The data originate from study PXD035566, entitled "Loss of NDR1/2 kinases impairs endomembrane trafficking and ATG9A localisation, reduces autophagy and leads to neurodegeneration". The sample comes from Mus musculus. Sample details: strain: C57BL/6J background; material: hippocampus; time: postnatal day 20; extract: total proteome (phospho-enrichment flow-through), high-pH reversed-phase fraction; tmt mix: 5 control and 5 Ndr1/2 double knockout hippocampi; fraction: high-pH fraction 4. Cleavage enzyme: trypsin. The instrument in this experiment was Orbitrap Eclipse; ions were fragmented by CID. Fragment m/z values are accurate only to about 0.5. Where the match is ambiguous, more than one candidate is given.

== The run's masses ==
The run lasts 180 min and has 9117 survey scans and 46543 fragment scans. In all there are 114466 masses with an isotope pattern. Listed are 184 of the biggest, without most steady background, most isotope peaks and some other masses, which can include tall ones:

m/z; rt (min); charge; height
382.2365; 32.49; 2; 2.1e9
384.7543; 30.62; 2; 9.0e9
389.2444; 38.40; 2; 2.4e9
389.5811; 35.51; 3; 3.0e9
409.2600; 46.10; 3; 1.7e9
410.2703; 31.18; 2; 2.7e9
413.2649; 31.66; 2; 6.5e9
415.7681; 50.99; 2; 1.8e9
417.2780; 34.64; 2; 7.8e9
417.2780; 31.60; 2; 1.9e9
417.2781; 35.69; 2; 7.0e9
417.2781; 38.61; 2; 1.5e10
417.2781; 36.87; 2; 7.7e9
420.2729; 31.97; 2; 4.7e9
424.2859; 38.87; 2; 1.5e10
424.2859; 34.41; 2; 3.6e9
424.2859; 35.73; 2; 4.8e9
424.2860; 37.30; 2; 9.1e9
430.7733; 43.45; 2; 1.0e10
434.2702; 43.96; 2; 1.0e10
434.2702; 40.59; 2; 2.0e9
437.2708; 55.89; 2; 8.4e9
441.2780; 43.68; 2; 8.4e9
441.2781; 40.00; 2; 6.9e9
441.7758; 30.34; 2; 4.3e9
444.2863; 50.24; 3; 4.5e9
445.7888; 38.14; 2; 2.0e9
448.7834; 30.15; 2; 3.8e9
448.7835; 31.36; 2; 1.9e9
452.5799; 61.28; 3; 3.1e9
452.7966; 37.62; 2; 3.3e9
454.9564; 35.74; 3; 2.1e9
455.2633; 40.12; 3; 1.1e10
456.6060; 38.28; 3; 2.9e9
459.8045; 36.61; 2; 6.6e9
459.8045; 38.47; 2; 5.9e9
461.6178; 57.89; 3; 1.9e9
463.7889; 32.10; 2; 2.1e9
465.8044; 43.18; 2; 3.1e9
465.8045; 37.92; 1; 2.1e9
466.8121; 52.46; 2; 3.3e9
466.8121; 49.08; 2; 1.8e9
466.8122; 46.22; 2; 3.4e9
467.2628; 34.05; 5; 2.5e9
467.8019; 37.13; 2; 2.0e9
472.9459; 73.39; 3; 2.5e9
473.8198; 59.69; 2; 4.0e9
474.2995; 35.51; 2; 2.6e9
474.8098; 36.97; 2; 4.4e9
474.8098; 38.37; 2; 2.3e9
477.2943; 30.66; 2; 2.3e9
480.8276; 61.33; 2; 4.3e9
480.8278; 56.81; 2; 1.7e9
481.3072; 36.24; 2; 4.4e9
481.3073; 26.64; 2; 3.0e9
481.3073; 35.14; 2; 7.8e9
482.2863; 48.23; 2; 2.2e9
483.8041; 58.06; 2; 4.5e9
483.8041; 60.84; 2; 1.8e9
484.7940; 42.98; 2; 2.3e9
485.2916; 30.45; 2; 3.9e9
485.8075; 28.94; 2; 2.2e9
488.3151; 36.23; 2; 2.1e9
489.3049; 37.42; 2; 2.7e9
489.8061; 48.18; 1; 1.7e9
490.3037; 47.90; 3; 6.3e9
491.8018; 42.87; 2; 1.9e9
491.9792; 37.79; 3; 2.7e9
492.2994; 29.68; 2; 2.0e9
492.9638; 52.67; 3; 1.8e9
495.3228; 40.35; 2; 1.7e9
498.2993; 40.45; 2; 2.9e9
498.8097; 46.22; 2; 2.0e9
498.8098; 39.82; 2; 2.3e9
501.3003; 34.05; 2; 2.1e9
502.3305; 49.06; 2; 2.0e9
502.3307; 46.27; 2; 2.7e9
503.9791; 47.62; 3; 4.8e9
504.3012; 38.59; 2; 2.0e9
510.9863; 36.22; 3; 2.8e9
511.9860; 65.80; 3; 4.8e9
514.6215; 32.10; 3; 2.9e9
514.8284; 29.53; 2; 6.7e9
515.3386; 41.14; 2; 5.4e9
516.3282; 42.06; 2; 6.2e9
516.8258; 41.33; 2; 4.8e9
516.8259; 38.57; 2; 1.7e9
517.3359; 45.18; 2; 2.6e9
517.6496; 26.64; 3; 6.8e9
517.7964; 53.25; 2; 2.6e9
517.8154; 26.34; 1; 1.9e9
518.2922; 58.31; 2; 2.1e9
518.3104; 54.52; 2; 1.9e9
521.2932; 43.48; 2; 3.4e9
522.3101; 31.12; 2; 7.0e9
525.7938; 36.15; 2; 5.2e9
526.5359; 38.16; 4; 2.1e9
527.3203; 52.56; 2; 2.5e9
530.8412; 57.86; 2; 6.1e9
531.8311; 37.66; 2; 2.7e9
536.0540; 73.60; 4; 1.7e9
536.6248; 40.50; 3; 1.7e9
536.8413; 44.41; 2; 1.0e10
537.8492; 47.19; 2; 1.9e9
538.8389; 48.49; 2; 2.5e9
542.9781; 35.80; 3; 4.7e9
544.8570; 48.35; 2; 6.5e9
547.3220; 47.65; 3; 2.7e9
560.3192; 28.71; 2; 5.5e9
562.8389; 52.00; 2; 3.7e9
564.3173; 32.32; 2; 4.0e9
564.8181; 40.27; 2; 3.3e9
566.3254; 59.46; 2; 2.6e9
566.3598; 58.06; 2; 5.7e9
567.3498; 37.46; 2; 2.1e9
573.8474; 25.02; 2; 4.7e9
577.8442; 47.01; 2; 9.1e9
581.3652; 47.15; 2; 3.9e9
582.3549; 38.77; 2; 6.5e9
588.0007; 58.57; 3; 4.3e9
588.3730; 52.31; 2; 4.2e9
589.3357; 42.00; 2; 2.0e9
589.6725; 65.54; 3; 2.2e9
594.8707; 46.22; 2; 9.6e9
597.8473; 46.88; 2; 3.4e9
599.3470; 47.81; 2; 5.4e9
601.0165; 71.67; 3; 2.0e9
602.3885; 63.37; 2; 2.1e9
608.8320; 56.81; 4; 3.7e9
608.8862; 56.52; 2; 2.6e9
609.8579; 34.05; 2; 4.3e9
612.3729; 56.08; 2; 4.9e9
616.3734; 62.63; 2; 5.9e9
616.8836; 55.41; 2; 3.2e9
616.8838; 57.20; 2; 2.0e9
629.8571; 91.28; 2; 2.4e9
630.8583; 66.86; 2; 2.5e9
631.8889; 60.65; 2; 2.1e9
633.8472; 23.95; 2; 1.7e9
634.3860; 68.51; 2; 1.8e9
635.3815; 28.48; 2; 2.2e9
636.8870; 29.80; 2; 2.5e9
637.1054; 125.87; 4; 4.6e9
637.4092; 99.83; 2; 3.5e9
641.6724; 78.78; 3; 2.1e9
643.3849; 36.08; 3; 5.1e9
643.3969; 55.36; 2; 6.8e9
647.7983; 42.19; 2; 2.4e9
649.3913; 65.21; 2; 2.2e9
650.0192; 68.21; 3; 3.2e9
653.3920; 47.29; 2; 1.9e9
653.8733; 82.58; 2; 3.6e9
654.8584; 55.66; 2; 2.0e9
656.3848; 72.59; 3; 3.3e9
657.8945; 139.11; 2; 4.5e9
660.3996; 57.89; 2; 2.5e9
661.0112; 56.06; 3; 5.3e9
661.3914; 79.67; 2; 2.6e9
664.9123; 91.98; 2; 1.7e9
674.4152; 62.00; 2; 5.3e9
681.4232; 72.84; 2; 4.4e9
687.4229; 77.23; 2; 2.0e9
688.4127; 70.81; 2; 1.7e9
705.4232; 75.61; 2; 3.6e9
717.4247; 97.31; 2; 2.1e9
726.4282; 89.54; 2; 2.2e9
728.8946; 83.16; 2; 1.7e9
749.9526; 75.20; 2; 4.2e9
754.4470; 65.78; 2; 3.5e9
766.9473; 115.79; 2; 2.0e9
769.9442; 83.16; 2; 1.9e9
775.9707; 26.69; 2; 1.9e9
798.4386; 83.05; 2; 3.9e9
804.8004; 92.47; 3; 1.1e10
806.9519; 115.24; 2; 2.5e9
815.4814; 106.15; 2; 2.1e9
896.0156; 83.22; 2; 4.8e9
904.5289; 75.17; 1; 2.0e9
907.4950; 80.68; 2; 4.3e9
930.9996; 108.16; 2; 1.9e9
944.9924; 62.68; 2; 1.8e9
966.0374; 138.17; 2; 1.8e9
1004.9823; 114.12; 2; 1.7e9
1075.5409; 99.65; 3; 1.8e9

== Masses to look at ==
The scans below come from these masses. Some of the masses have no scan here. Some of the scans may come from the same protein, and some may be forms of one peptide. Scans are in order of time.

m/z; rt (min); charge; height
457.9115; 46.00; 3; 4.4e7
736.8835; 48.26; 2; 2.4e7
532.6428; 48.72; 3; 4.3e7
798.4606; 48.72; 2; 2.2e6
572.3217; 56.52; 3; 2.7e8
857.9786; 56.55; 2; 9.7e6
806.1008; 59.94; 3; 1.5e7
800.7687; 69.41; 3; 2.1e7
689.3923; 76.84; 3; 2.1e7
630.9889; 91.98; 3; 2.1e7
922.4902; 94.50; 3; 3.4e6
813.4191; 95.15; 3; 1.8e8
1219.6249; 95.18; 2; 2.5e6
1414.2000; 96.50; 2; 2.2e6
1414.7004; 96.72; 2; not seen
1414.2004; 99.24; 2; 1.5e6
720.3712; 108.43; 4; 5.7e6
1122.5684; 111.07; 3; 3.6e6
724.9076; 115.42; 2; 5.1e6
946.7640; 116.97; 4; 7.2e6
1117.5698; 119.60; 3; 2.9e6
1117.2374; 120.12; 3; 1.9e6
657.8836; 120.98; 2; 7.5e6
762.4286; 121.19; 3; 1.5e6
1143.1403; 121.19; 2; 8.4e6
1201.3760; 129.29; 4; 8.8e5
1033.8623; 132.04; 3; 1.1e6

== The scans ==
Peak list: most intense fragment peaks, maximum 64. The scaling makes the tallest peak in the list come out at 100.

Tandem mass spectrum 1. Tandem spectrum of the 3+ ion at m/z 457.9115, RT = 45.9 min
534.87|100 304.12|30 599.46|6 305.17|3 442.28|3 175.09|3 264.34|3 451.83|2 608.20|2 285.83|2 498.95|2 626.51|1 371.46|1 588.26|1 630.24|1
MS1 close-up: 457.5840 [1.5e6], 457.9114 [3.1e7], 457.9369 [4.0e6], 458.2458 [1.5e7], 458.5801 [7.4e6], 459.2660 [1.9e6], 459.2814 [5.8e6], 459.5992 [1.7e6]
Proposed peptide: [+229.1629]-IRSGYFDER
Chance of being right: 0.90
Protein: Creatine kinase U-type, mitochondrial (Ckmt1, P30275)
Peak assignments: 175.09 -> y1 | 304.12 -> y2 | 451.83 -> precursor-18^3 | 534.87 -> b7^2 | 599.46 -> b8^2

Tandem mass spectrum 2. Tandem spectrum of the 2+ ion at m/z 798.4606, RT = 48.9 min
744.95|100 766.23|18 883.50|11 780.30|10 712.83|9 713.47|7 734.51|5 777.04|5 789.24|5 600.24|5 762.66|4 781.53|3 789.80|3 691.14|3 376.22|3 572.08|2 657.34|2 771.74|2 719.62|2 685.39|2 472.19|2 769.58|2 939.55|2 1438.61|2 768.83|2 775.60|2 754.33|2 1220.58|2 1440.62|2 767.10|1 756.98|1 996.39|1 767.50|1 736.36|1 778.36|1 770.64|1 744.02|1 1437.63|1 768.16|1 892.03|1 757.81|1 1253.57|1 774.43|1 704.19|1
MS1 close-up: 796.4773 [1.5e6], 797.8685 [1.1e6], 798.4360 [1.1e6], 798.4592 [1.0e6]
Proposed peptide: [+229.1629]-LEQIPEGSHK[+229.1629]
Chance of being right: 0.99
Protein: Microtubule-associated protein (Map4, E9PZ43)
Peak assignments: 376.22 -> y1 | 472.19 -> b2 | 657.34 -> y4 | 685.39 -> a4 | 713.47 -> b4 | 883.50 -> y6

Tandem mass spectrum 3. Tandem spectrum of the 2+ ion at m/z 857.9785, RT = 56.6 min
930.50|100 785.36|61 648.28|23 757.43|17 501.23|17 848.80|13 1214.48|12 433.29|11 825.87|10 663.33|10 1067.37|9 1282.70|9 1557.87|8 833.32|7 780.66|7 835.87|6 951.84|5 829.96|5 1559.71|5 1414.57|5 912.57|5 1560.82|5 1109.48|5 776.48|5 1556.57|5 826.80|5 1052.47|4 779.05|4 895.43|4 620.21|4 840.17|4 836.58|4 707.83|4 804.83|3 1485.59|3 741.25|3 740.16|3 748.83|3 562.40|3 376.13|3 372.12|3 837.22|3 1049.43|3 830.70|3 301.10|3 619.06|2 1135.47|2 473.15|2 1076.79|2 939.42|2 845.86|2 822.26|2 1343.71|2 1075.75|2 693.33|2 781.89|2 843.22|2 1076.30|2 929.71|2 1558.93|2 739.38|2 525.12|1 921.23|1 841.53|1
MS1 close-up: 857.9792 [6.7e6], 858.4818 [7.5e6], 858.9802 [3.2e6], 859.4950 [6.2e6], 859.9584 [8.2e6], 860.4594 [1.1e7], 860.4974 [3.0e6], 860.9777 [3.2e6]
Proposed peptide: [+229.1629]-AAEFHPGLTEGK[+229.1629]
Chance of being right: 0.99
Protein: Microtubule-associated protein (Map4, E9PZ43)
Peak assignments: 301.10 -> b1 | 372.12 -> b2 | 376.13 -> y1 | 433.29 -> y2 | 473.15 -> a3 | 501.23 -> b3 | 562.40 -> y3 | 620.21 -> a4 | 648.28 -> b4 | 663.33 -> y4 | 707.83 -> y11^2 | 757.43 -> a5 | 776.48 -> y5 | 785.36 -> b5 | 833.32 -> y6 | 848.80 -> precursor-18^2 | 912.57 -> y7-18 | 930.50 -> y7 | 939.42 -> b7 | 1049.43 -> y8-18 | 1052.47 -> b8 | 1067.37 -> y8 | 1135.47 -> b9-18 | 1214.48 -> y9 | 1282.70 -> b10 | 1414.57 -> y11

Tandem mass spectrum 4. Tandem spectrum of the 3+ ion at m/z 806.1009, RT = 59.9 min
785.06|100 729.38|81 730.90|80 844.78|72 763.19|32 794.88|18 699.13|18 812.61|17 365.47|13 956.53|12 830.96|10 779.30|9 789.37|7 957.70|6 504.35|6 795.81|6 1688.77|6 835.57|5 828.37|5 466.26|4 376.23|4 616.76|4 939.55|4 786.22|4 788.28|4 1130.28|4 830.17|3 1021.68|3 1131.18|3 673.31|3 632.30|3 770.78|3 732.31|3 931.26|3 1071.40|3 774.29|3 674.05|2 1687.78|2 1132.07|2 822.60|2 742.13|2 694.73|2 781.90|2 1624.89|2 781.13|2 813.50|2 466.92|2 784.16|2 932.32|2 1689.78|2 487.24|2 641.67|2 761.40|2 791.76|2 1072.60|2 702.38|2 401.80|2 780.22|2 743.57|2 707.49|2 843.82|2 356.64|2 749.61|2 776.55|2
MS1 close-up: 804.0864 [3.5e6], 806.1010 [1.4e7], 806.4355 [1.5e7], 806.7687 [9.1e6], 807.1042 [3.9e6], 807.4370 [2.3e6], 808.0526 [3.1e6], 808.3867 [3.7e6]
Proposed peptide: [+229.1629]-LRSSEEGPM[+15.9949]LDQVPQQK[+229.1629]
Chance of being right: 0.99
Protein: Microtubule-associated protein (Map4, E9PZ43)
Peak assignments: 365.47 -> y4^2 | 376.23 -> y1 | 466.26 -> b6^2 | 504.35 -> y2 | 616.76 -> b9^2 | 632.30 -> y3 | 729.38 -> y4 | 730.90 -> b11^2 | 794.88 -> b12^2 | 828.37 -> y5 | 835.57 -> b13-18^2 | 844.78 -> b13^2 | 939.55 -> y6-17 | 956.53 -> y6 | 957.70 -> y6 13C | 1687.78 -> b13

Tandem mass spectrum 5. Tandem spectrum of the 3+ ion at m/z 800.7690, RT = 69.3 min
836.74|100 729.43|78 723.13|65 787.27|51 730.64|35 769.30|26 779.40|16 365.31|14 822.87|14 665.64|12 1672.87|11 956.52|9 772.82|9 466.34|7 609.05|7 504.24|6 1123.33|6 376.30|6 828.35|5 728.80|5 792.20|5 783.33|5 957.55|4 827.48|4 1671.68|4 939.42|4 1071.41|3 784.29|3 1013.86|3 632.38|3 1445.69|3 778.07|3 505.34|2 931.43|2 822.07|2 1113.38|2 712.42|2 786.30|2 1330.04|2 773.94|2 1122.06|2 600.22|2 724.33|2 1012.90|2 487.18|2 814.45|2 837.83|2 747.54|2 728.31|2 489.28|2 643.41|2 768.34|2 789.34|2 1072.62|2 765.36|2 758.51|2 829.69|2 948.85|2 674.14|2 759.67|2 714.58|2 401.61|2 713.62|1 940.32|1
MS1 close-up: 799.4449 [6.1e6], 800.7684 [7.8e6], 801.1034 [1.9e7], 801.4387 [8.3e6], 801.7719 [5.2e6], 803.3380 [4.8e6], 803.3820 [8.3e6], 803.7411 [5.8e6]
Compared with scan 4, the neutral mass is about 16.00 Da lighter. The peaks in common include that scan's b6^2, y1, y2, y3, y4, y4^2, y5 and y6. Shifted by that mass, divided by the ion's charge: scan 4's b9^2 to 609.05, b11^2 to 723.13, b12^2 to 787.27, b13 to 1671.68, b13^2 to 836.74.
Proposed peptide: [+229.1629]-LRSSEEGPMLDQVPQQK[+229.1629]
Chance of being right: 0.99
Protein: Microtubule-associated protein (Map4, E9PZ43)
Peak assignments: 365.31 -> y4^2 | 376.30 -> y1 | 466.34 -> b6^2 | 504.24 -> y2 | 505.34 -> y2 13C | 609.05 -> b9^2 | 632.38 -> y3 | 665.64 -> b10^2 | 712.42 -> y4-17 | 723.13 -> b11^2 | 729.43 -> y4 | 778.07 -> b12-18^2 | 787.27 -> b12^2 | 827.48 -> b13-18^2 | 828.35 -> y5 | 836.74 -> b13^2 | 931.43 -> b6 | 939.42 -> y6-17 | 940.32 -> y6-17 13C | 956.52 -> y6 | 957.55 -> y6 13C | 1071.41 -> y7 | 1671.68 -> b13

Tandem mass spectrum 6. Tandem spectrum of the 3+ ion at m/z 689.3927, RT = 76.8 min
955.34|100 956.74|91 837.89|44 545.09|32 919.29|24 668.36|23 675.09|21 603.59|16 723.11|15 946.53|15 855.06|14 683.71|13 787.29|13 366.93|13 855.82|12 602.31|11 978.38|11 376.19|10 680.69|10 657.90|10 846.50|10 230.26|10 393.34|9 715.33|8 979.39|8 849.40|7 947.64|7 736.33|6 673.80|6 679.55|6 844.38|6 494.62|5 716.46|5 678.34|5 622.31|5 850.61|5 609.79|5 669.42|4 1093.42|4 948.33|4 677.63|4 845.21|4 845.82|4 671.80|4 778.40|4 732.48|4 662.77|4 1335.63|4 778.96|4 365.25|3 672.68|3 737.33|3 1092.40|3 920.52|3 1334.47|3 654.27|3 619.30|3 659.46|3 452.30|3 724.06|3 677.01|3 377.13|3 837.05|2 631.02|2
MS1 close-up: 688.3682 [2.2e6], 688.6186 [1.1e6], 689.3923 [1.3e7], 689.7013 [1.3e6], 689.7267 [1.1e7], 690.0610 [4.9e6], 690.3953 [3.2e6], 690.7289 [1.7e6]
Proposed peptide: [+229.1629]-YTQGGLENLELSRK[+229.1629]
Chance of being right: 0.99
Protein: ER membrane protein complex subunit 2 (Emc2, Q9CRD2)
Peak assignments: 365.25 -> a1 | 366.93 -> y4^2 | 376.19 -> y1 | 377.13 -> y1 13C | 393.34 -> b1 | 545.09 -> y7^2 | 602.31 -> y3-17 | 603.59 -> b9^2 | 619.30 -> y3 | 622.31 -> b3 | 683.71 -> precursor-18^3 | 723.11 -> y11^2 | 732.48 -> y4 | 736.33 -> b5 | 737.33 -> b5 13C | 787.29 -> y12^2 | 837.89 -> y13^2 | 845.82 -> b13^2 | 849.40 -> b6 | 978.38 -> b7 | 979.39 -> b7 13C | 1092.40 -> b8 | 1334.47 -> b10

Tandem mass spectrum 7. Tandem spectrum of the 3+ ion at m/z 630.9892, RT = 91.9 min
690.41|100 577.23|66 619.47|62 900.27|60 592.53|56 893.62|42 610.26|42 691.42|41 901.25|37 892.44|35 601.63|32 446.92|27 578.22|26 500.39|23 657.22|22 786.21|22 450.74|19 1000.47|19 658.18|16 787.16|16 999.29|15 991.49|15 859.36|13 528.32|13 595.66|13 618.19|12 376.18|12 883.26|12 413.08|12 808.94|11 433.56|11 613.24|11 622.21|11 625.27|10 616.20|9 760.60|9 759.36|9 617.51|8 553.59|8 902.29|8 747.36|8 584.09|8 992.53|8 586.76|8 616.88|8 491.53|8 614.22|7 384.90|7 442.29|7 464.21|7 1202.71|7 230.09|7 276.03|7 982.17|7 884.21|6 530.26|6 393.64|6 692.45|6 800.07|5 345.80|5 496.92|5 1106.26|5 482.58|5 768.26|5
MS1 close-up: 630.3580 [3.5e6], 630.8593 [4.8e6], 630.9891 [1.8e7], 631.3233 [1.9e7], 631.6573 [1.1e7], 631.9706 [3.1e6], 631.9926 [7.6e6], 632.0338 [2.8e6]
Proposed peptide: [+229.1629]-SFLIW[+15.9949]VNEEDHTR
Chance of being right: 0.90
Protein: Creatine kinase U-type, mitochondrial (Ckmt1, P30275)
Peak assignments: 276.03 -> y2 | 393.64 -> y6^2 | 413.08 -> y3 | 446.92 -> b5^2 | 450.74 -> y7^2 | 464.21 -> b2 | 500.39 -> y8^2 | 528.32 -> y4 | 553.59 -> b7^2 | 577.23 -> b3 | 578.22 -> b3 13C | 601.63 -> y9^2 | 618.19 -> b8^2 | 625.27 -> precursor-18^3 | 657.22 -> y5 | 690.41 -> b4 | 691.42 -> b4 13C | 768.26 -> y6-18 | 786.21 -> y6 | 859.36 -> b12^2 | 883.26 -> y7-17 | 884.21 -> y7-17 13C | 892.44 -> b5 | 900.27 -> y7 | 901.25 -> y7 13C | 991.49 -> b6 | 992.53 -> b6 13C | 999.29 -> y8

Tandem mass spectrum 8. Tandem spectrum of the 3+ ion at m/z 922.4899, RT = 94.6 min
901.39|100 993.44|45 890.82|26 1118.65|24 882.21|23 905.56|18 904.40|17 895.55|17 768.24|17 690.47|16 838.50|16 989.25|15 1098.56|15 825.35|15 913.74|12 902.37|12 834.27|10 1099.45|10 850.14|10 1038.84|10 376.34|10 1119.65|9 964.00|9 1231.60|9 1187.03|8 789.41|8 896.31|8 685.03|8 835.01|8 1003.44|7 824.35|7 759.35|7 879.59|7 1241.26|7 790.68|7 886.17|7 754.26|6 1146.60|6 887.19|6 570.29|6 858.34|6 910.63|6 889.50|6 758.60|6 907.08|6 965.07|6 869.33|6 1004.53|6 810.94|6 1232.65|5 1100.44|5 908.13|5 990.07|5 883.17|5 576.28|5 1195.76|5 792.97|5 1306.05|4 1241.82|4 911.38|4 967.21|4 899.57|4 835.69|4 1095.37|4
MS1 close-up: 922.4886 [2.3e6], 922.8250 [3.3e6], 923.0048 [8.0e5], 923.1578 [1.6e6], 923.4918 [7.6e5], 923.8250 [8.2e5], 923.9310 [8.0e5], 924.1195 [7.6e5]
Proposed peptide: [+229.1629]-QVM[+15.9949]YAPYPTTHIDVDVNTVK[+229.1629]
Chance of being right: 0.99
Protein: Guanine nucleotide exchange factor C9orf72 homolog (C9orf72, Q6DFW0)
Peak assignments: 376.34 -> y1 | 685.03 -> y10^2 | 690.47 -> y4 | 768.24 -> b11^2 | 789.41 -> y5 | 824.35 -> b12^2 | 838.50 -> b5 | 882.21 -> b13^2 | 989.25 -> b15^2 | 1038.84 -> b16^2 | 1098.56 -> b7 | 1099.45 -> b7 13C | 1118.65 -> y8 | 1119.65 -> y8 13C | 1231.60 -> y9 | 1232.65 -> y9 13C

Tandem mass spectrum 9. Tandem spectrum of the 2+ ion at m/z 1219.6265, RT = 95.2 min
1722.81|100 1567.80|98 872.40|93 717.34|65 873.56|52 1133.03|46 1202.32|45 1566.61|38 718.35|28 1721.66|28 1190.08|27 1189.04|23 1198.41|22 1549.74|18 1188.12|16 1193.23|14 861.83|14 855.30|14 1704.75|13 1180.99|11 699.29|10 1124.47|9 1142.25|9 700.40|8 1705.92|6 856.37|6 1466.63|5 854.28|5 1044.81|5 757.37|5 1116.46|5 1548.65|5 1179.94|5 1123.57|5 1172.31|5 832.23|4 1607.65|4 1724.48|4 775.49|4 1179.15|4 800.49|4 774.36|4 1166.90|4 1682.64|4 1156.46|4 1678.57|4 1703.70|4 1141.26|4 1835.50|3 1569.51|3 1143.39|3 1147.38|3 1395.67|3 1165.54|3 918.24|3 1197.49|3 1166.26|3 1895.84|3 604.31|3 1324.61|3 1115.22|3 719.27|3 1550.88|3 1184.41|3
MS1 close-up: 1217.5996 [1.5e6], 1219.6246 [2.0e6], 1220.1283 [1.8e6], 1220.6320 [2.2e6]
Proposed peptide: [+229.1629]-RGTGGVDTAATGSVFDISNLDR
Chance of being right: 0.90
Protein: Creatine kinase U-type, mitochondrial (Ckmt1, P30275)
Peak assignments: 604.31 -> y5 | 699.29 -> y6-18 | 717.34 -> y6 | 718.35 -> y6 13C | 757.37 -> b6 | 832.23 -> y7 | 854.28 -> b7-18 | 855.30 -> b7-17 | 856.37 -> b7-17 13C | 861.83 -> b16^2 | 872.40 -> b7 | 873.56 -> b7 13C | 1133.03 -> b21^2 | 1147.38 -> y10-18 | 1165.54 -> y10 | 1198.41 -> b11-18 | 1548.65 -> y15-18 | 1549.74 -> y15-17 | 1550.88 -> y15-17 13C | 1566.61 -> y15 | 1703.70 -> b16-18 | 1704.75 -> b16-17 | 1705.92 -> b16-17 13C | 1721.66 -> b16

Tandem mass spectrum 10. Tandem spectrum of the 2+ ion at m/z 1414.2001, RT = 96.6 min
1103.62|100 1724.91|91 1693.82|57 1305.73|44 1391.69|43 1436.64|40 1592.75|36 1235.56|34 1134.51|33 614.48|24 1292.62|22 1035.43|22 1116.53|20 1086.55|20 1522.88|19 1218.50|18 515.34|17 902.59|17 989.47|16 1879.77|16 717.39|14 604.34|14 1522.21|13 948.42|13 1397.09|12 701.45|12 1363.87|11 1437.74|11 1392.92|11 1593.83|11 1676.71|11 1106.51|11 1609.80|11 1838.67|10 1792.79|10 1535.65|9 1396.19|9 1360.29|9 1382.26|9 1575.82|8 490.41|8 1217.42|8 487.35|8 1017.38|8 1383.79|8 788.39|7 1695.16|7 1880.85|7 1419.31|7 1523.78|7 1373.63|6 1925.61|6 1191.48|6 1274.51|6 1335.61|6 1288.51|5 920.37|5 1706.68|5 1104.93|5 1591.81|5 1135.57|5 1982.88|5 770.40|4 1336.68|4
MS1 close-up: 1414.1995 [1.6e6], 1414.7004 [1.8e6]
Proposed peptide: [+229.1629]-N[+0.9840]GLVSSC[+57.0215]SVTGVMSDNSGQLNNK[+229.1629]
Chance of being right: 0.95
Protein: Microtubule-associated protein (Map4, E9PZ43)
Peak assignments: 487.35 -> a3 | 490.41 -> y2 | 515.34 -> b3 | 604.34 -> y3 | 614.48 -> b4 | 701.45 -> b5 | 717.39 -> y4 | 770.40 -> b6-18 | 788.39 -> b6 | 902.59 -> y6 | 920.37 -> a7 | 948.42 -> b7 | 989.47 -> y7 | 1017.38 -> b8-18 | 1035.43 -> b8 | 1086.55 -> y8-17 | 1103.62 -> y8 | 1106.51 -> a9 | 1116.53 -> b9-18 | 1134.51 -> b9 | 1135.57 -> b9 13C | 1218.50 -> b10-17 or y9 | 1235.56 -> b10 | 1274.51 -> b11-18 | 1288.51 -> y10-17 | 1292.62 -> b11 | 1305.73 -> y10 | 1373.63 -> b12-18 | 1391.69 -> b12 | 1436.64 -> y11 | 1437.74 -> y11 13C | 1535.65 -> y12 | 1575.82 -> y13-17 | 1591.81 -> b14-18 | 1592.75 -> y13 | 1593.83 -> y13 13C | 1609.80 -> b14 | 1676.71 -> y14-17 | 1693.82 -> y14 | 1706.68 -> b15-18 | 1724.91 -> b15 | 1792.79 -> y15 | 1879.77 -> y16 | 1880.85 -> y16 13C | 1982.88 -> b18

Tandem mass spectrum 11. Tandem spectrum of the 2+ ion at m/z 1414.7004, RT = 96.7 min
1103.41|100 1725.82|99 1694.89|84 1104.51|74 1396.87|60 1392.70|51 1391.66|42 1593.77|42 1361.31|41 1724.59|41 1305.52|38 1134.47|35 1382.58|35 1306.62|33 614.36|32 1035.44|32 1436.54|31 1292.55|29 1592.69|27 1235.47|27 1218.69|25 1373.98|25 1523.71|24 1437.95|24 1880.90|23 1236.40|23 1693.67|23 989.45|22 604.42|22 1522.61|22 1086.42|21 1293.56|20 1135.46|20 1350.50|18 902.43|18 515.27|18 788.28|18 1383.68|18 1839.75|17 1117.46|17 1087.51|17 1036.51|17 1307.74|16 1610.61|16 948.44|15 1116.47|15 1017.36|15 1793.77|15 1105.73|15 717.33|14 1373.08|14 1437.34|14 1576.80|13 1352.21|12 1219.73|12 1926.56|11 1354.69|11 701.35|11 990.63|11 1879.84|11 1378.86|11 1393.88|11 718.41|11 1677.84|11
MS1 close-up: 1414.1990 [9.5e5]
Proposed peptide: [+229.1629]-N[+0.9840]GLVSSC[+57.0215]SVTGVMSDNSGQLNNK[+229.1629] selected as M+1
Chance of being right: 0.90
Protein: Microtubule-associated protein (Map4, E9PZ43)
Peak assignments: 515.27 -> b3 | 604.42 -> y3 | 614.36 -> b4 | 701.35 -> b5 | 717.33 -> y4 | 788.28 -> b6 | 902.43 -> y6 | 948.44 -> b7 | 989.45 -> y7 | 990.63 -> y7 13C | 1017.36 -> b8-18 | 1035.44 -> b8 | 1036.51 -> b8 13C | 1086.42 -> y8-17 | 1087.51 -> y8-17 13C | 1103.41 -> y8 | 1104.51 -> y8 13C | 1116.47 -> b9-18 | 1117.46 -> b9-17 | 1134.47 -> b9 | 1135.46 -> b9 13C | 1235.47 -> b10 | 1236.40 -> b10 13C | 1292.55 -> b11 | 1293.56 -> b11 13C | 1305.52 -> y10 | 1306.62 -> y10 13C | 1391.66 -> b12 | 1436.54 -> y11 | 1522.61 -> b13 | 1523.71 -> b13 13C | 1592.69 -> y13 | 1693.67 -> y14 | 1724.59 -> b15 | 1879.84 -> y16

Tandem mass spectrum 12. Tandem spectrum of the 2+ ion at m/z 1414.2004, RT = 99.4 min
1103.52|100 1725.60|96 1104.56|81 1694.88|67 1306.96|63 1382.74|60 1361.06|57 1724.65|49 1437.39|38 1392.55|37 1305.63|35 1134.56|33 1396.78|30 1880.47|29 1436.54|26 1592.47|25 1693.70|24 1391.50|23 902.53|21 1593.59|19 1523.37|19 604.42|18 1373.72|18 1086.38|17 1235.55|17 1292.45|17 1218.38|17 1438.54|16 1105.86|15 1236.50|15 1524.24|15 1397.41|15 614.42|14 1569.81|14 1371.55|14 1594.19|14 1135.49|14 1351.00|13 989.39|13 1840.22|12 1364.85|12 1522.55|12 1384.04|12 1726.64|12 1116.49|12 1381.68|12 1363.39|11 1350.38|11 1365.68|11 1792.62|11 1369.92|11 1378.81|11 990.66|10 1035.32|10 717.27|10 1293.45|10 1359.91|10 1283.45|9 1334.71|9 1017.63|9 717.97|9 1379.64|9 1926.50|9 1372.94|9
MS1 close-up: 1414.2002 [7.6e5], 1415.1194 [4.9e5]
Same precursor as scan 10, but 3 min later. Shared peaks include scan 10's y4, y6, y7, y8, y10, y11, y14 and y15.
Proposed peptide: [+229.1629]-N[+0.9840]GLVSSC[+57.0215]SVTGVMSDNSGQLNNK[+229.1629]
Chance of being right: 0.90
Protein: Microtubule-associated protein (Map4, E9PZ43)
Peak assignments: 604.42 -> y3 | 614.42 -> b4 | 717.27 -> y4 | 902.53 -> y6 | 989.39 -> y7 | 1035.32 -> b8 | 1103.52 -> y8 | 1104.56 -> y8 13C | 1116.49 -> b9-18 | 1134.56 -> b9 | 1135.49 -> b9 13C | 1218.38 -> y9 or b10-17 | 1235.55 -> b10 | 1236.50 -> b10 13C | 1292.45 -> b11 | 1293.45 -> b11 13C | 1305.63 -> y10 | 1373.72 -> b12-18 | 1391.50 -> b12 | 1436.54 -> y11 | 1522.55 -> b13 | 1693.70 -> y14 | 1724.65 -> b15 | 1792.62 -> y15

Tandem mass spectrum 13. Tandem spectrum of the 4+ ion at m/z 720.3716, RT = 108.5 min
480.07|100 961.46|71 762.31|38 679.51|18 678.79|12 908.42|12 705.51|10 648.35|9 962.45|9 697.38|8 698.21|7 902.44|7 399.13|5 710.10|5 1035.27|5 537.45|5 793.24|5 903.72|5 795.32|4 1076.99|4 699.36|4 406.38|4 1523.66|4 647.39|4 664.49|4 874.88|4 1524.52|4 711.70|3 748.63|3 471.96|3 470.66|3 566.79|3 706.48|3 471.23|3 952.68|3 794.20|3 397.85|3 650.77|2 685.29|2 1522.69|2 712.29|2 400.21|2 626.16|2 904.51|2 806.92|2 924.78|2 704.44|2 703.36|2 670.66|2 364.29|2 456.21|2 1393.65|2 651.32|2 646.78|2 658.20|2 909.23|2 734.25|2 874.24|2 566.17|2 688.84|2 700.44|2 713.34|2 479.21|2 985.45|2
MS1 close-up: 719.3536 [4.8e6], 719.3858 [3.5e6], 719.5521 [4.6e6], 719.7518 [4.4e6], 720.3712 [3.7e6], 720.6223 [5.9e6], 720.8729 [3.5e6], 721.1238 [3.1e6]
Proposed peptide: [+229.1629]-LIRDFQEYVEPGEDFPASPQRR
Chance of being right: 0.99
Protein: Cytoplasmic dynein 1 light intermediate chain 1 (Dync1li1, Q8R1Q8)
Peak assignments: 406.38 -> y7^2 | 480.07 -> y8^2 | 537.45 -> y9^2 | 648.35 -> b8^2 | 678.79 -> y12^2 | 762.31 -> b10^2 | 903.72 -> b13^2 | 961.46 -> b14^2 | 1522.69 -> b10

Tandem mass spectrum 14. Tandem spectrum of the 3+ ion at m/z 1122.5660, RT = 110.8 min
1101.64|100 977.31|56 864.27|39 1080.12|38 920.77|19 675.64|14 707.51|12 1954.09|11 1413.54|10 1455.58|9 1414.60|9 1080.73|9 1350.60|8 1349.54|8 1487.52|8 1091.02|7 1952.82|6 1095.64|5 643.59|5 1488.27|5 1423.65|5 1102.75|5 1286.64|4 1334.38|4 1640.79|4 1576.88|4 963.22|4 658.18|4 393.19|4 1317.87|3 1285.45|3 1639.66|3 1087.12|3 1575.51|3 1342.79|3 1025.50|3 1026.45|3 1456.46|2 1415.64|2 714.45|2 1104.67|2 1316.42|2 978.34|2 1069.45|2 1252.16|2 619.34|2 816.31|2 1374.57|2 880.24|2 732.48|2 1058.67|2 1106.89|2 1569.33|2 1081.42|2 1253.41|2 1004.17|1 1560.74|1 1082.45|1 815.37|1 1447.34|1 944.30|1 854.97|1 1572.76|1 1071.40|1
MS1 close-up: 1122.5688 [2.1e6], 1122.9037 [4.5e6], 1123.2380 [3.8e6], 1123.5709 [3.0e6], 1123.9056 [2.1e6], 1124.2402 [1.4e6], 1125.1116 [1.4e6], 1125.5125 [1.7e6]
Proposed peptide: [+229.1629]-YPELPAREELPSDLLPPTSSPM[+15.9949]PSPM[+15.9949]PR
Chance of being right: 0.90
Protein: Microtubule-associated protein (Map4, E9PZ43)
Peak assignments: 393.19 -> b1 | 619.34 -> b3 | 707.51 -> y13^2 | 732.48 -> b4 | 864.27 -> b13^2 | 920.77 -> b14^2 | 977.31 -> b15^2 | 1025.50 -> b16^2 | 1091.02 -> y20^2 | 1286.64 -> a9 | 1316.42 -> y12 | 1317.87 -> y24^2 | 1374.57 -> y25^2 | 1413.54 -> y13 | 1414.60 -> y13 13C | 1487.52 -> y27^2 | 1639.66 -> y15

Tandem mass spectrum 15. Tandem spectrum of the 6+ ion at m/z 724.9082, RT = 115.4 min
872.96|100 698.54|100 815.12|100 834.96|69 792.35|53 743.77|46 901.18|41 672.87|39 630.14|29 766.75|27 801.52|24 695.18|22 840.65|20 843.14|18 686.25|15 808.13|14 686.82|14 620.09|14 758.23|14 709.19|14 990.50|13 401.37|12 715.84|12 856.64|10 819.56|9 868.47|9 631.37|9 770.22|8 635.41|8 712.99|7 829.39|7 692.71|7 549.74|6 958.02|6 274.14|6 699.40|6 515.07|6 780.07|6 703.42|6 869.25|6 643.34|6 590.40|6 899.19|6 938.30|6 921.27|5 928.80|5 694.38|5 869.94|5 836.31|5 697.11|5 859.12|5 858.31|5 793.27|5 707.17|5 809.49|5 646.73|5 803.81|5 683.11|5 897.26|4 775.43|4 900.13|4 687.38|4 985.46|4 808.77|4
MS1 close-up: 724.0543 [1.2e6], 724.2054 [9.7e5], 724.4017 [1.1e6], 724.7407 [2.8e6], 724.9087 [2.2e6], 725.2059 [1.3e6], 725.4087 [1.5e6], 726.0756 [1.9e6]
Proposed peptide: no reliable match

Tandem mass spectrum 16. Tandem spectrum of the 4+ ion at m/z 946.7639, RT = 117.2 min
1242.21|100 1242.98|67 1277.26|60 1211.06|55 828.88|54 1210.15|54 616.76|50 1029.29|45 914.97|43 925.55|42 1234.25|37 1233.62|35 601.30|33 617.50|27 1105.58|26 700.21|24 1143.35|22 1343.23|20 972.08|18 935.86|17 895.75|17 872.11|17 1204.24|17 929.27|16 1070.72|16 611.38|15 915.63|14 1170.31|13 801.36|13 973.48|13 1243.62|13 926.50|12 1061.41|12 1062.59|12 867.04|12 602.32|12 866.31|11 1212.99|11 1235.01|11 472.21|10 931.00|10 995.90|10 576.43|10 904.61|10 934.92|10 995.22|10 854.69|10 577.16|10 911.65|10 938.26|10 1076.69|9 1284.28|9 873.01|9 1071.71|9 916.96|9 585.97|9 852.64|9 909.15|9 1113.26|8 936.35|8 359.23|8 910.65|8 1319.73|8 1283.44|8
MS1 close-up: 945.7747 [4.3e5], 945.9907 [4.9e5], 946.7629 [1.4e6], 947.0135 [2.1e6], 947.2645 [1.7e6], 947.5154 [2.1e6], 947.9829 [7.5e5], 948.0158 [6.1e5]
Proposed peptide: [+229.1629]-EIEVTATQSIPSLLLEETPRDGVSRQEEAK[+229.1629]
Chance of being right: 0.90
Protein: Microtubule-associated protein (Map4, E9PZ43)
Peak assignments: 359.23 -> b1 or y1-17 | 472.21 -> b2 | 601.30 -> b3 | 602.32 -> b3 13C | 616.76 -> y9^2 | 700.21 -> b4 | 801.36 -> b5 | 866.31 -> y21^3 | 973.48 -> b7 | 995.22 -> y25^3 | 1113.26 -> b28^3 | 1210.15 -> b20-18^2 | 1242.21 -> y20^2

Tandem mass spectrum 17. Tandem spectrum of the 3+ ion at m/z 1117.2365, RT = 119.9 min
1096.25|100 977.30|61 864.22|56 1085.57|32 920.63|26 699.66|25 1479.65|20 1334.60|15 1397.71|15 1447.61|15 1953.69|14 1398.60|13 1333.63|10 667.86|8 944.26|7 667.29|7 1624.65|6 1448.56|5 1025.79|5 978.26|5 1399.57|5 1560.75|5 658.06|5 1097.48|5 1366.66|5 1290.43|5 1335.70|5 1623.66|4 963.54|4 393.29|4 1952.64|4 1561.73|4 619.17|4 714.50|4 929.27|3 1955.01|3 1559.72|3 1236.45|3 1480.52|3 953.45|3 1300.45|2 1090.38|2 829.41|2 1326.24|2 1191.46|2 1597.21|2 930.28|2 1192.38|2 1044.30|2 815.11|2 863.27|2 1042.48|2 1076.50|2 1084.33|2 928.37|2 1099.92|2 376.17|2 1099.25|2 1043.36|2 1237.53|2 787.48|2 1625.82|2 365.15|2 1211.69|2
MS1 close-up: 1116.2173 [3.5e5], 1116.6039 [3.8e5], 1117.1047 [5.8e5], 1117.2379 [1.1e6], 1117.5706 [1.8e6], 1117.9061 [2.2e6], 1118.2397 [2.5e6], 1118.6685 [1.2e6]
Compared with scan 14, the neutral mass is about 15.99 Da lighter. Shared peaks include scan 14's b1, b3, b13^2, b14^2, b15^2 and b16^2. Moved by the same mass, divided by the ion's charge: that scan's y13 to 1397.71, y13^2 to 699.66, y15 to 1623.66, y27^2 to 1479.65.
Proposed peptide: [+229.1629]-YPELPAREELPSDLLPPTSSPM[+15.9949]PSPMPR
Chance of being right: 0.85
Protein: Microtubule-associated protein (Map4, E9PZ43)
Peak assignments: 393.29 -> b1 | 619.17 -> b3 | 658.06 -> b9^2 | 667.29 -> y6-17 | 699.66 -> y13^2 | 829.41 -> b5 | 864.22 -> b13^2 | 920.63 -> b14^2 | 928.37 -> y8 | 977.30 -> b15^2 | 1025.79 -> b16^2 | 1085.57 -> y10-17 | 1333.63 -> b22^2 | 1397.71 -> y13 | 1398.60 -> y13 13C | 1479.65 -> y27^2 | 1623.66 -> y15

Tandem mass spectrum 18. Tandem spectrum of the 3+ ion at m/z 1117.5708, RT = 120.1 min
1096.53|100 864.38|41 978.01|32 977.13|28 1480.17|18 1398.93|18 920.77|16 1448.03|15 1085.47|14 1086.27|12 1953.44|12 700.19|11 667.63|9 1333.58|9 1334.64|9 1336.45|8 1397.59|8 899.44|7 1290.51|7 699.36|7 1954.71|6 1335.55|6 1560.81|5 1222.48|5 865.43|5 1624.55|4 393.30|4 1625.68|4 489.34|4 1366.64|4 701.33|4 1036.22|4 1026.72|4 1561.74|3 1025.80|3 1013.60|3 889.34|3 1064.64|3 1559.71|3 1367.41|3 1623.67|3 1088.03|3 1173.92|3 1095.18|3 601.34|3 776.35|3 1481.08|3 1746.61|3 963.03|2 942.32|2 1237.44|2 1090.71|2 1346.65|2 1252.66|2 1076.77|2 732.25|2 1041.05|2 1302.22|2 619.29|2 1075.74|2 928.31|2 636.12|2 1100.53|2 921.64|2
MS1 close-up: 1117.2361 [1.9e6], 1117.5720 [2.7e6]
Proposed peptide: [+229.1629]-YPELPAREELPSDLLPPTSSPM[+15.9949]PSPMPR selected as M+1
Chance of being right: 0.40
Also possible: [+229.1629]-YPELPAREELPSDLLPPTSSPMPSPM[+15.9949]PR selected as M+1 (confidence 0.30)
Protein: Microtubule-associated protein (Map4, E9PZ43), if the peptide is right
Peak assignments for the leading candidate: 393.30 -> b1 | 601.34 -> b3-18 | 619.29 -> b3 | 699.36 -> y13^2 | 732.25 -> b4 | 864.38 -> b13^2 | 920.77 -> b14^2 | 928.31 -> y8 | 977.13 -> b15^2 | 1025.80 -> b16^2 | 1085.47 -> y10-17 | 1333.58 -> b22^2 | 1397.59 -> y13 | 1623.67 -> y15

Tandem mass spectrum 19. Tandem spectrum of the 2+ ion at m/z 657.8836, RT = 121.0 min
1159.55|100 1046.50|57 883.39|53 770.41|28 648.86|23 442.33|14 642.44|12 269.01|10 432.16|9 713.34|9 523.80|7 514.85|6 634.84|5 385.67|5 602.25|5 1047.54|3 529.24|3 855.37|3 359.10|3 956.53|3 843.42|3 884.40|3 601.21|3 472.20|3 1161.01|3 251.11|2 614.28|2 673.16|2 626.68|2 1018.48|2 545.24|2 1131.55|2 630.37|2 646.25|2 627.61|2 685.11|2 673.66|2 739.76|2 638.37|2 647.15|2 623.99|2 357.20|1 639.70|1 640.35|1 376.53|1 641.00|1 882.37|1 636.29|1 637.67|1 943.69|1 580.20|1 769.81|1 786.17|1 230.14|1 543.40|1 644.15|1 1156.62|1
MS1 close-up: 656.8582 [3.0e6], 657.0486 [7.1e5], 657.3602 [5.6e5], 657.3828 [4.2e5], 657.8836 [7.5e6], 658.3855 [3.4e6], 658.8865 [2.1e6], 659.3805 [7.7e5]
Proposed peptide: [+229.1629]-ELGIAGLYLH
Chance of being right: 0.99
Protein: Microtubule-associated protein (Map4, E9PZ43)
Peak assignments: 251.11 -> y2-18 | 269.01 -> y2 | 359.10 -> b1 | 432.16 -> y3 | 472.20 -> b2 | 529.24 -> b3 | 545.24 -> y4 | 602.25 -> y5 | 614.28 -> a4 | 642.44 -> b4 | 648.86 -> precursor-18^2 | 673.16 -> y6 | 713.34 -> b5 | 770.41 -> b6 | 843.42 -> y8 | 883.39 -> b7 | 884.40 -> b7 13C | 956.53 -> y9 | 1018.48 -> a8 | 1046.50 -> b8 | 1047.54 -> b8 13C | 1159.55 -> b9

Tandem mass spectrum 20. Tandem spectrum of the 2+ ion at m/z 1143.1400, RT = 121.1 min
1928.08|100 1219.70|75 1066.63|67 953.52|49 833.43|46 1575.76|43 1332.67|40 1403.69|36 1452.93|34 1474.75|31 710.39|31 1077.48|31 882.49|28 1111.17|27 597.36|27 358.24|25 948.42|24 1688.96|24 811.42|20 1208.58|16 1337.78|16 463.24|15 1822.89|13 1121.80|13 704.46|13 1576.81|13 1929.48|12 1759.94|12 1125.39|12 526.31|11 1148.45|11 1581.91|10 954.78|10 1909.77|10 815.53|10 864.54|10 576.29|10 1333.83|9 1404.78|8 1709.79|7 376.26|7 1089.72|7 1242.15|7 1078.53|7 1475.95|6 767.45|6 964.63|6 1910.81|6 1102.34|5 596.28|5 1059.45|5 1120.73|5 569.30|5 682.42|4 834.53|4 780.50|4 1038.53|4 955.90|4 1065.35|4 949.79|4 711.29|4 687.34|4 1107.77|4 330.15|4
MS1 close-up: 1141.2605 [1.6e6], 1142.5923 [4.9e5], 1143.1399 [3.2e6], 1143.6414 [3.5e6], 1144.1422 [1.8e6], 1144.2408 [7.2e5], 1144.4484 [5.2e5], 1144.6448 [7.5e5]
Proposed peptide: [+229.1629]-QPAALTAALAAEDEQLSK[+229.1629]
Chance of being right: 0.99
Protein: Microtubule-associated protein (Map4, E9PZ43)
Peak assignments: 330.15 -> a1 | 358.24 -> b1 or y1-18 | 376.26 -> y1 | 463.24 -> y2 | 526.31 -> b3 | 569.30 -> a4 | 576.29 -> y3 | 597.36 -> b4 | 682.42 -> a5 | 687.34 -> y4-17 | 704.46 -> y4 | 710.39 -> b5 | 711.29 -> b5 13C | 811.42 -> b6 | 815.53 -> y5-18 | 833.43 -> y5 | 834.53 -> y5 13C | 864.54 -> b7-18 | 882.49 -> b7 | 948.42 -> y6 | 953.52 -> b8 | 964.63 -> y17^2 | 1038.53 -> a9 | 1059.45 -> y7-18 | 1066.63 -> b9 | 1077.48 -> y7 | 1078.53 -> y7 13C | 1120.73 -> b10-17 | 1148.45 -> y8 | 1208.58 -> b11 | 1219.70 -> y9 | 1332.67 -> y10 | 1333.83 -> y10 13C | 1337.78 -> b12 | 1403.69 -> y11 | 1404.78 -> y11 13C | 1452.93 -> b13 | 1474.75 -> y12 | 1475.95 -> y12 13C | 1575.76 -> y13 | 1576.81 -> y13 13C | 1581.91 -> b14 | 1688.96 -> y14 | 1709.79 -> b15 | 1759.94 -> y15 | 1822.89 -> b16 | 1928.08 -> y17

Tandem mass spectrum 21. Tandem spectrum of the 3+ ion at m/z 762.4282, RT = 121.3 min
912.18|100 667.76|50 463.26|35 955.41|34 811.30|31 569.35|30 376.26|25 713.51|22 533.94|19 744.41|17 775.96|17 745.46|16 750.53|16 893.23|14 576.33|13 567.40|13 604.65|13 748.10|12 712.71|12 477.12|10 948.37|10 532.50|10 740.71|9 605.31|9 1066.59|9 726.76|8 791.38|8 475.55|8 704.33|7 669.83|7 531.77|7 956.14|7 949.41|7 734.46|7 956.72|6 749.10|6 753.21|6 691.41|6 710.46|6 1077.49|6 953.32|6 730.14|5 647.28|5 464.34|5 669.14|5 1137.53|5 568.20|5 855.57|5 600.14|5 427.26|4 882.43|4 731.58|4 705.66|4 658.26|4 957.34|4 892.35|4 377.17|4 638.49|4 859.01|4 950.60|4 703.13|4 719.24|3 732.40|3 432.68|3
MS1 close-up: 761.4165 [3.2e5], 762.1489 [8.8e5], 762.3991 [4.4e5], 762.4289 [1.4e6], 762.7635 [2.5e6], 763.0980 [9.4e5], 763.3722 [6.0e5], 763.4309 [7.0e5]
Same neutral mass as scan 20, in a different charge state and at about the same time. Recurring here: that scan's b7, b9, y1, y2, y3, y4, y6 and y7.
Proposed peptide: [+229.1629]-QPAALTAALAAEDEQLSK[+229.1629]
Chance of being right: 0.99
Protein: Microtubule-associated protein (Map4, E9PZ43)
Peak assignments: 376.26 -> y1 | 377.17 -> y1 13C | 427.26 -> a2 | 463.26 -> y2 | 464.34 -> y2 13C | 533.94 -> b9^2 | 569.35 -> b10^2 | 576.33 -> y3 | 604.65 -> b11^2 | 704.33 -> y4 | 710.46 -> b5 | 791.38 -> b14^2 | 811.30 -> b6 | 855.57 -> b15^2 | 882.43 -> b7 | 912.18 -> b16^2 | 948.37 -> y6 | 949.41 -> y6 13C | 955.41 -> b17^2 | 1066.59 -> b9 | 1077.49 -> y7

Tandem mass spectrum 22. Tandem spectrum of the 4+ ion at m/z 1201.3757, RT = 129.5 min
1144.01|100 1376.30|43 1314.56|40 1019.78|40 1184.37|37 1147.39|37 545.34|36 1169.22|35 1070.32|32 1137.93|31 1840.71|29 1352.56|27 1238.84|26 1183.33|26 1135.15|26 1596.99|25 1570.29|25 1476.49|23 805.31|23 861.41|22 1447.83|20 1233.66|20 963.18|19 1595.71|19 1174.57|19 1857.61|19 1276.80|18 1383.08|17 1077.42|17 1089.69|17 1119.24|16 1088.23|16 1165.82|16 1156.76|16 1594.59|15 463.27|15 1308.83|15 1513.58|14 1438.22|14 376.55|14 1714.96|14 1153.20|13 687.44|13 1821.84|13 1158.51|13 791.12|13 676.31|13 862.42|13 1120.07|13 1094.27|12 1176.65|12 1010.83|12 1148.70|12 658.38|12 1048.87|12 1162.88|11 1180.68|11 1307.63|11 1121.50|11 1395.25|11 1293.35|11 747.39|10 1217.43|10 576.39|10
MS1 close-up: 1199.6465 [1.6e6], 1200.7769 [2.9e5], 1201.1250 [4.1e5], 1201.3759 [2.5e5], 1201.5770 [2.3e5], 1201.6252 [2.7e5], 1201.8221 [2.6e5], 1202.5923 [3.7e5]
Proposed peptide: [+229.1629]-SPLLVAITHPDPTSEHLPTTSPPITM[+15.9949]VEFTQENLNAGQDK[+229.1629] selected as M+2
Chance of being right: 0.65
Also possible: [+229.1629]-SPLLVAITHPDPTSEHLPTTSPP[+15.9949]ITMVEFTQENLNAGQDK[+229.1629] selected as M+2 (confidence 0.05); [+229.1629]-SPLLVAITHPDPTSEHLPTTSP[+15.9949]PITMVEFTQENLNAGQDK[+229.1629] selected as M+2 (confidence 0.05)
Protein: Microtubule-associated protein (Map4, E9PZ43), if the peptide is right
Peak assignments for the leading candidate: 658.38 -> y4-18 | 676.31 -> y4 | 687.44 -> b11^2 | 747.39 -> y5 | 861.41 -> y6 | 862.42 -> y6 13C | 963.18 -> b16^2 | 1019.78 -> b17^2 | 1070.32 -> b28^3 | 1077.42 -> y27^3 | 1169.22 -> b20^2 | 1217.43 -> y9 | 1293.35 -> y33^3 | 1821.84 -> y14

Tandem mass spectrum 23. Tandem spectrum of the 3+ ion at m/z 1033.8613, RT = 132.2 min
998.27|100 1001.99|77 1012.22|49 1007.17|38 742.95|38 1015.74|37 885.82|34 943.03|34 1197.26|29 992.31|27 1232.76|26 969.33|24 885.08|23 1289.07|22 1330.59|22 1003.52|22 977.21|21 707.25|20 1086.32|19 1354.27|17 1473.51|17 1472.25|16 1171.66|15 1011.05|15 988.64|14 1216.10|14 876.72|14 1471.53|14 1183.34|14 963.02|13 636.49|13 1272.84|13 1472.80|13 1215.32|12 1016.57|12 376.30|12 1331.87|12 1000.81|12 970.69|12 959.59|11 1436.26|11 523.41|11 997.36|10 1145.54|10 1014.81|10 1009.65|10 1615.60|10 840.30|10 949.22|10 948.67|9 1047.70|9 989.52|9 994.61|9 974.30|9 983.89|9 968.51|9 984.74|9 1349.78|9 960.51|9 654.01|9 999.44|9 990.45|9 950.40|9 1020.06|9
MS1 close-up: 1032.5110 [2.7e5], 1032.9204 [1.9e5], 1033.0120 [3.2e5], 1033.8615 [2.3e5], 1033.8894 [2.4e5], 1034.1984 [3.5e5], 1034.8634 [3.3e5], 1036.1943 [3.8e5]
Proposed peptide: [+229.1629]-YYAVNYPLRDGIDDESYEAIFK[+229.1629]
Chance of being right: 0.99
Protein: Histone deacetylase 1 (Hdac1, O09106)
Peak assignments: 376.30 -> y1 | 523.41 -> y2 | 636.49 -> y3 | 707.25 -> y4 | 742.95 -> b10^2 | 840.30 -> b5 | 885.82 -> b13^2 | 943.03 -> b14^2 | 998.27 -> b15-18^2 | 1000.81 -> y15^2 | 1003.52 -> b6 | 1007.17 -> b15^2 | 1086.32 -> y7 | 1197.26 -> b18^2 | 1215.32 -> y8 | 1232.76 -> b19^2 | 1272.84 -> y20^2 | 1289.07 -> b20^2 | 1330.59 -> y9 | 1615.60 -> y12

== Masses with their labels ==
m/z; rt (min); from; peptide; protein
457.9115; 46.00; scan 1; [+229.1629]-IRSGYFDER; Ckmt1
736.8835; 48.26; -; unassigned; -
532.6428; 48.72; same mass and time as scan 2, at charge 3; [+229.1629]-LEQIPEGSHK[+229.1629]; Map4
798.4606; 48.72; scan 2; [+229.1629]-LEQIPEGSHK[+229.1629]; Map4
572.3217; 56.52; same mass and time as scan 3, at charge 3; [+229.1629]-AAEFHPGLTEGK[+229.1629]; Map4
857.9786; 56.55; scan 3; [+229.1629]-AAEFHPGLTEGK[+229.1629]; Map4
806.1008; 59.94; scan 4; [+229.1629]-LRSSEEGPM[+15.9949]LDQVPQQK[+229.1629]; Map4
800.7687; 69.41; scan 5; [+229.1629]-LRSSEEGPMLDQVPQQK[+229.1629]; Map4
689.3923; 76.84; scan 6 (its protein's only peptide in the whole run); [+229.1629]-YTQGGLENLELSRK[+229.1629]; Emc2 (rests on one peptide)
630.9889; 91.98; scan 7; [+229.1629]-SFLIW[+15.9949]VNEEDHTR; Ckmt1
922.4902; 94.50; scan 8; [+229.1629]-QVM[+15.9949]YAPYPTTHIDVDVNTVK[+229.1629]; C9orf72
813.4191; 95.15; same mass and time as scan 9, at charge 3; [+229.1629]-RGTGGVDTAATGSVFDISNLDR; Ckmt1
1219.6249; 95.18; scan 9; [+229.1629]-RGTGGVDTAATGSVFDISNLDR; Ckmt1
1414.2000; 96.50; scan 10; [+229.1629]-N[+0.9840]GLVSSC[+57.0215]SVTGVMSDNSGQLNNK[+229.1629]; Map4
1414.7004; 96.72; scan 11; [+229.1629]-N[+0.9840]GLVSSC[+57.0215]SVTGVMSDNSGQLNNK[+229.1629] selected as M+1; Map4
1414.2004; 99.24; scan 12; [+229.1629]-N[+0.9840]GLVSSC[+57.0215]SVTGVMSDNSGQLNNK[+229.1629]; Map4
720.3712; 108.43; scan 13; [+229.1629]-LIRDFQEYVEPGEDFPASPQRR; Dync1li1
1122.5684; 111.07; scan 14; [+229.1629]-YPELPAREELPSDLLPPTSSPM[+15.9949]PSPM[+15.9949]PR; Map4
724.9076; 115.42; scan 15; unassigned; -
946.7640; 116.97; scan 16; [+229.1629]-EIEVTATQSIPSLLLEETPRDGVSRQEEAK[+229.1629]; Map4
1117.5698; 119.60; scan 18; [+229.1629]-YPELPAREELPSDLLPPTSSPM[+15.9949]PSPMPR selected as M+1 (only a guess); Map4, if the peptide is right
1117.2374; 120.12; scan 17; [+229.1629]-YPELPAREELPSDLLPPTSSPM[+15.9949]PSPMPR; Map4
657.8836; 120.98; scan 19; [+229.1629]-ELGIAGLYLH; Map4
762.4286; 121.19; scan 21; [+229.1629]-QPAALTAALAAEDEQLSK[+229.1629]; Map4
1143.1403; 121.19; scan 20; [+229.1629]-QPAALTAALAAEDEQLSK[+229.1629]; Map4
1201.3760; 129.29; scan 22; [+229.1629]-SPLLVAITHPDPTSEHLPTTSPPITM[+15.9949]VEFTQENLNAGQDK[+229.1629] selected as M+2 (uncertain); Map4, if the peptide is right
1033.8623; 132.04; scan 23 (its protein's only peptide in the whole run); [+229.1629]-YYAVNYPLRDGIDDESYEAIFK[+229.1629]; Hdac1 (rests on one peptide)

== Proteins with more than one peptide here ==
- Scans 1, 7 and 9: 3 peptides of Creatine kinase U-type, mitochondrial (Ckmt1, P30275). These scans cover residues 150-158, 258-270 and 354-375 of its 418 residues.
- Scans 2, 3, 4, 5, 10, 11, 12, 14, 16, 17, 19, 20 and 21: 8 peptides of Microtubule-associated protein (Map4, E9PZ43). These scans cover residues 7-24, 130-141, 207-229, 274-290, 315-342, 409-418, 421-430 and 464-493 of its 933 residues. Scans 18 and 22 may belong here too.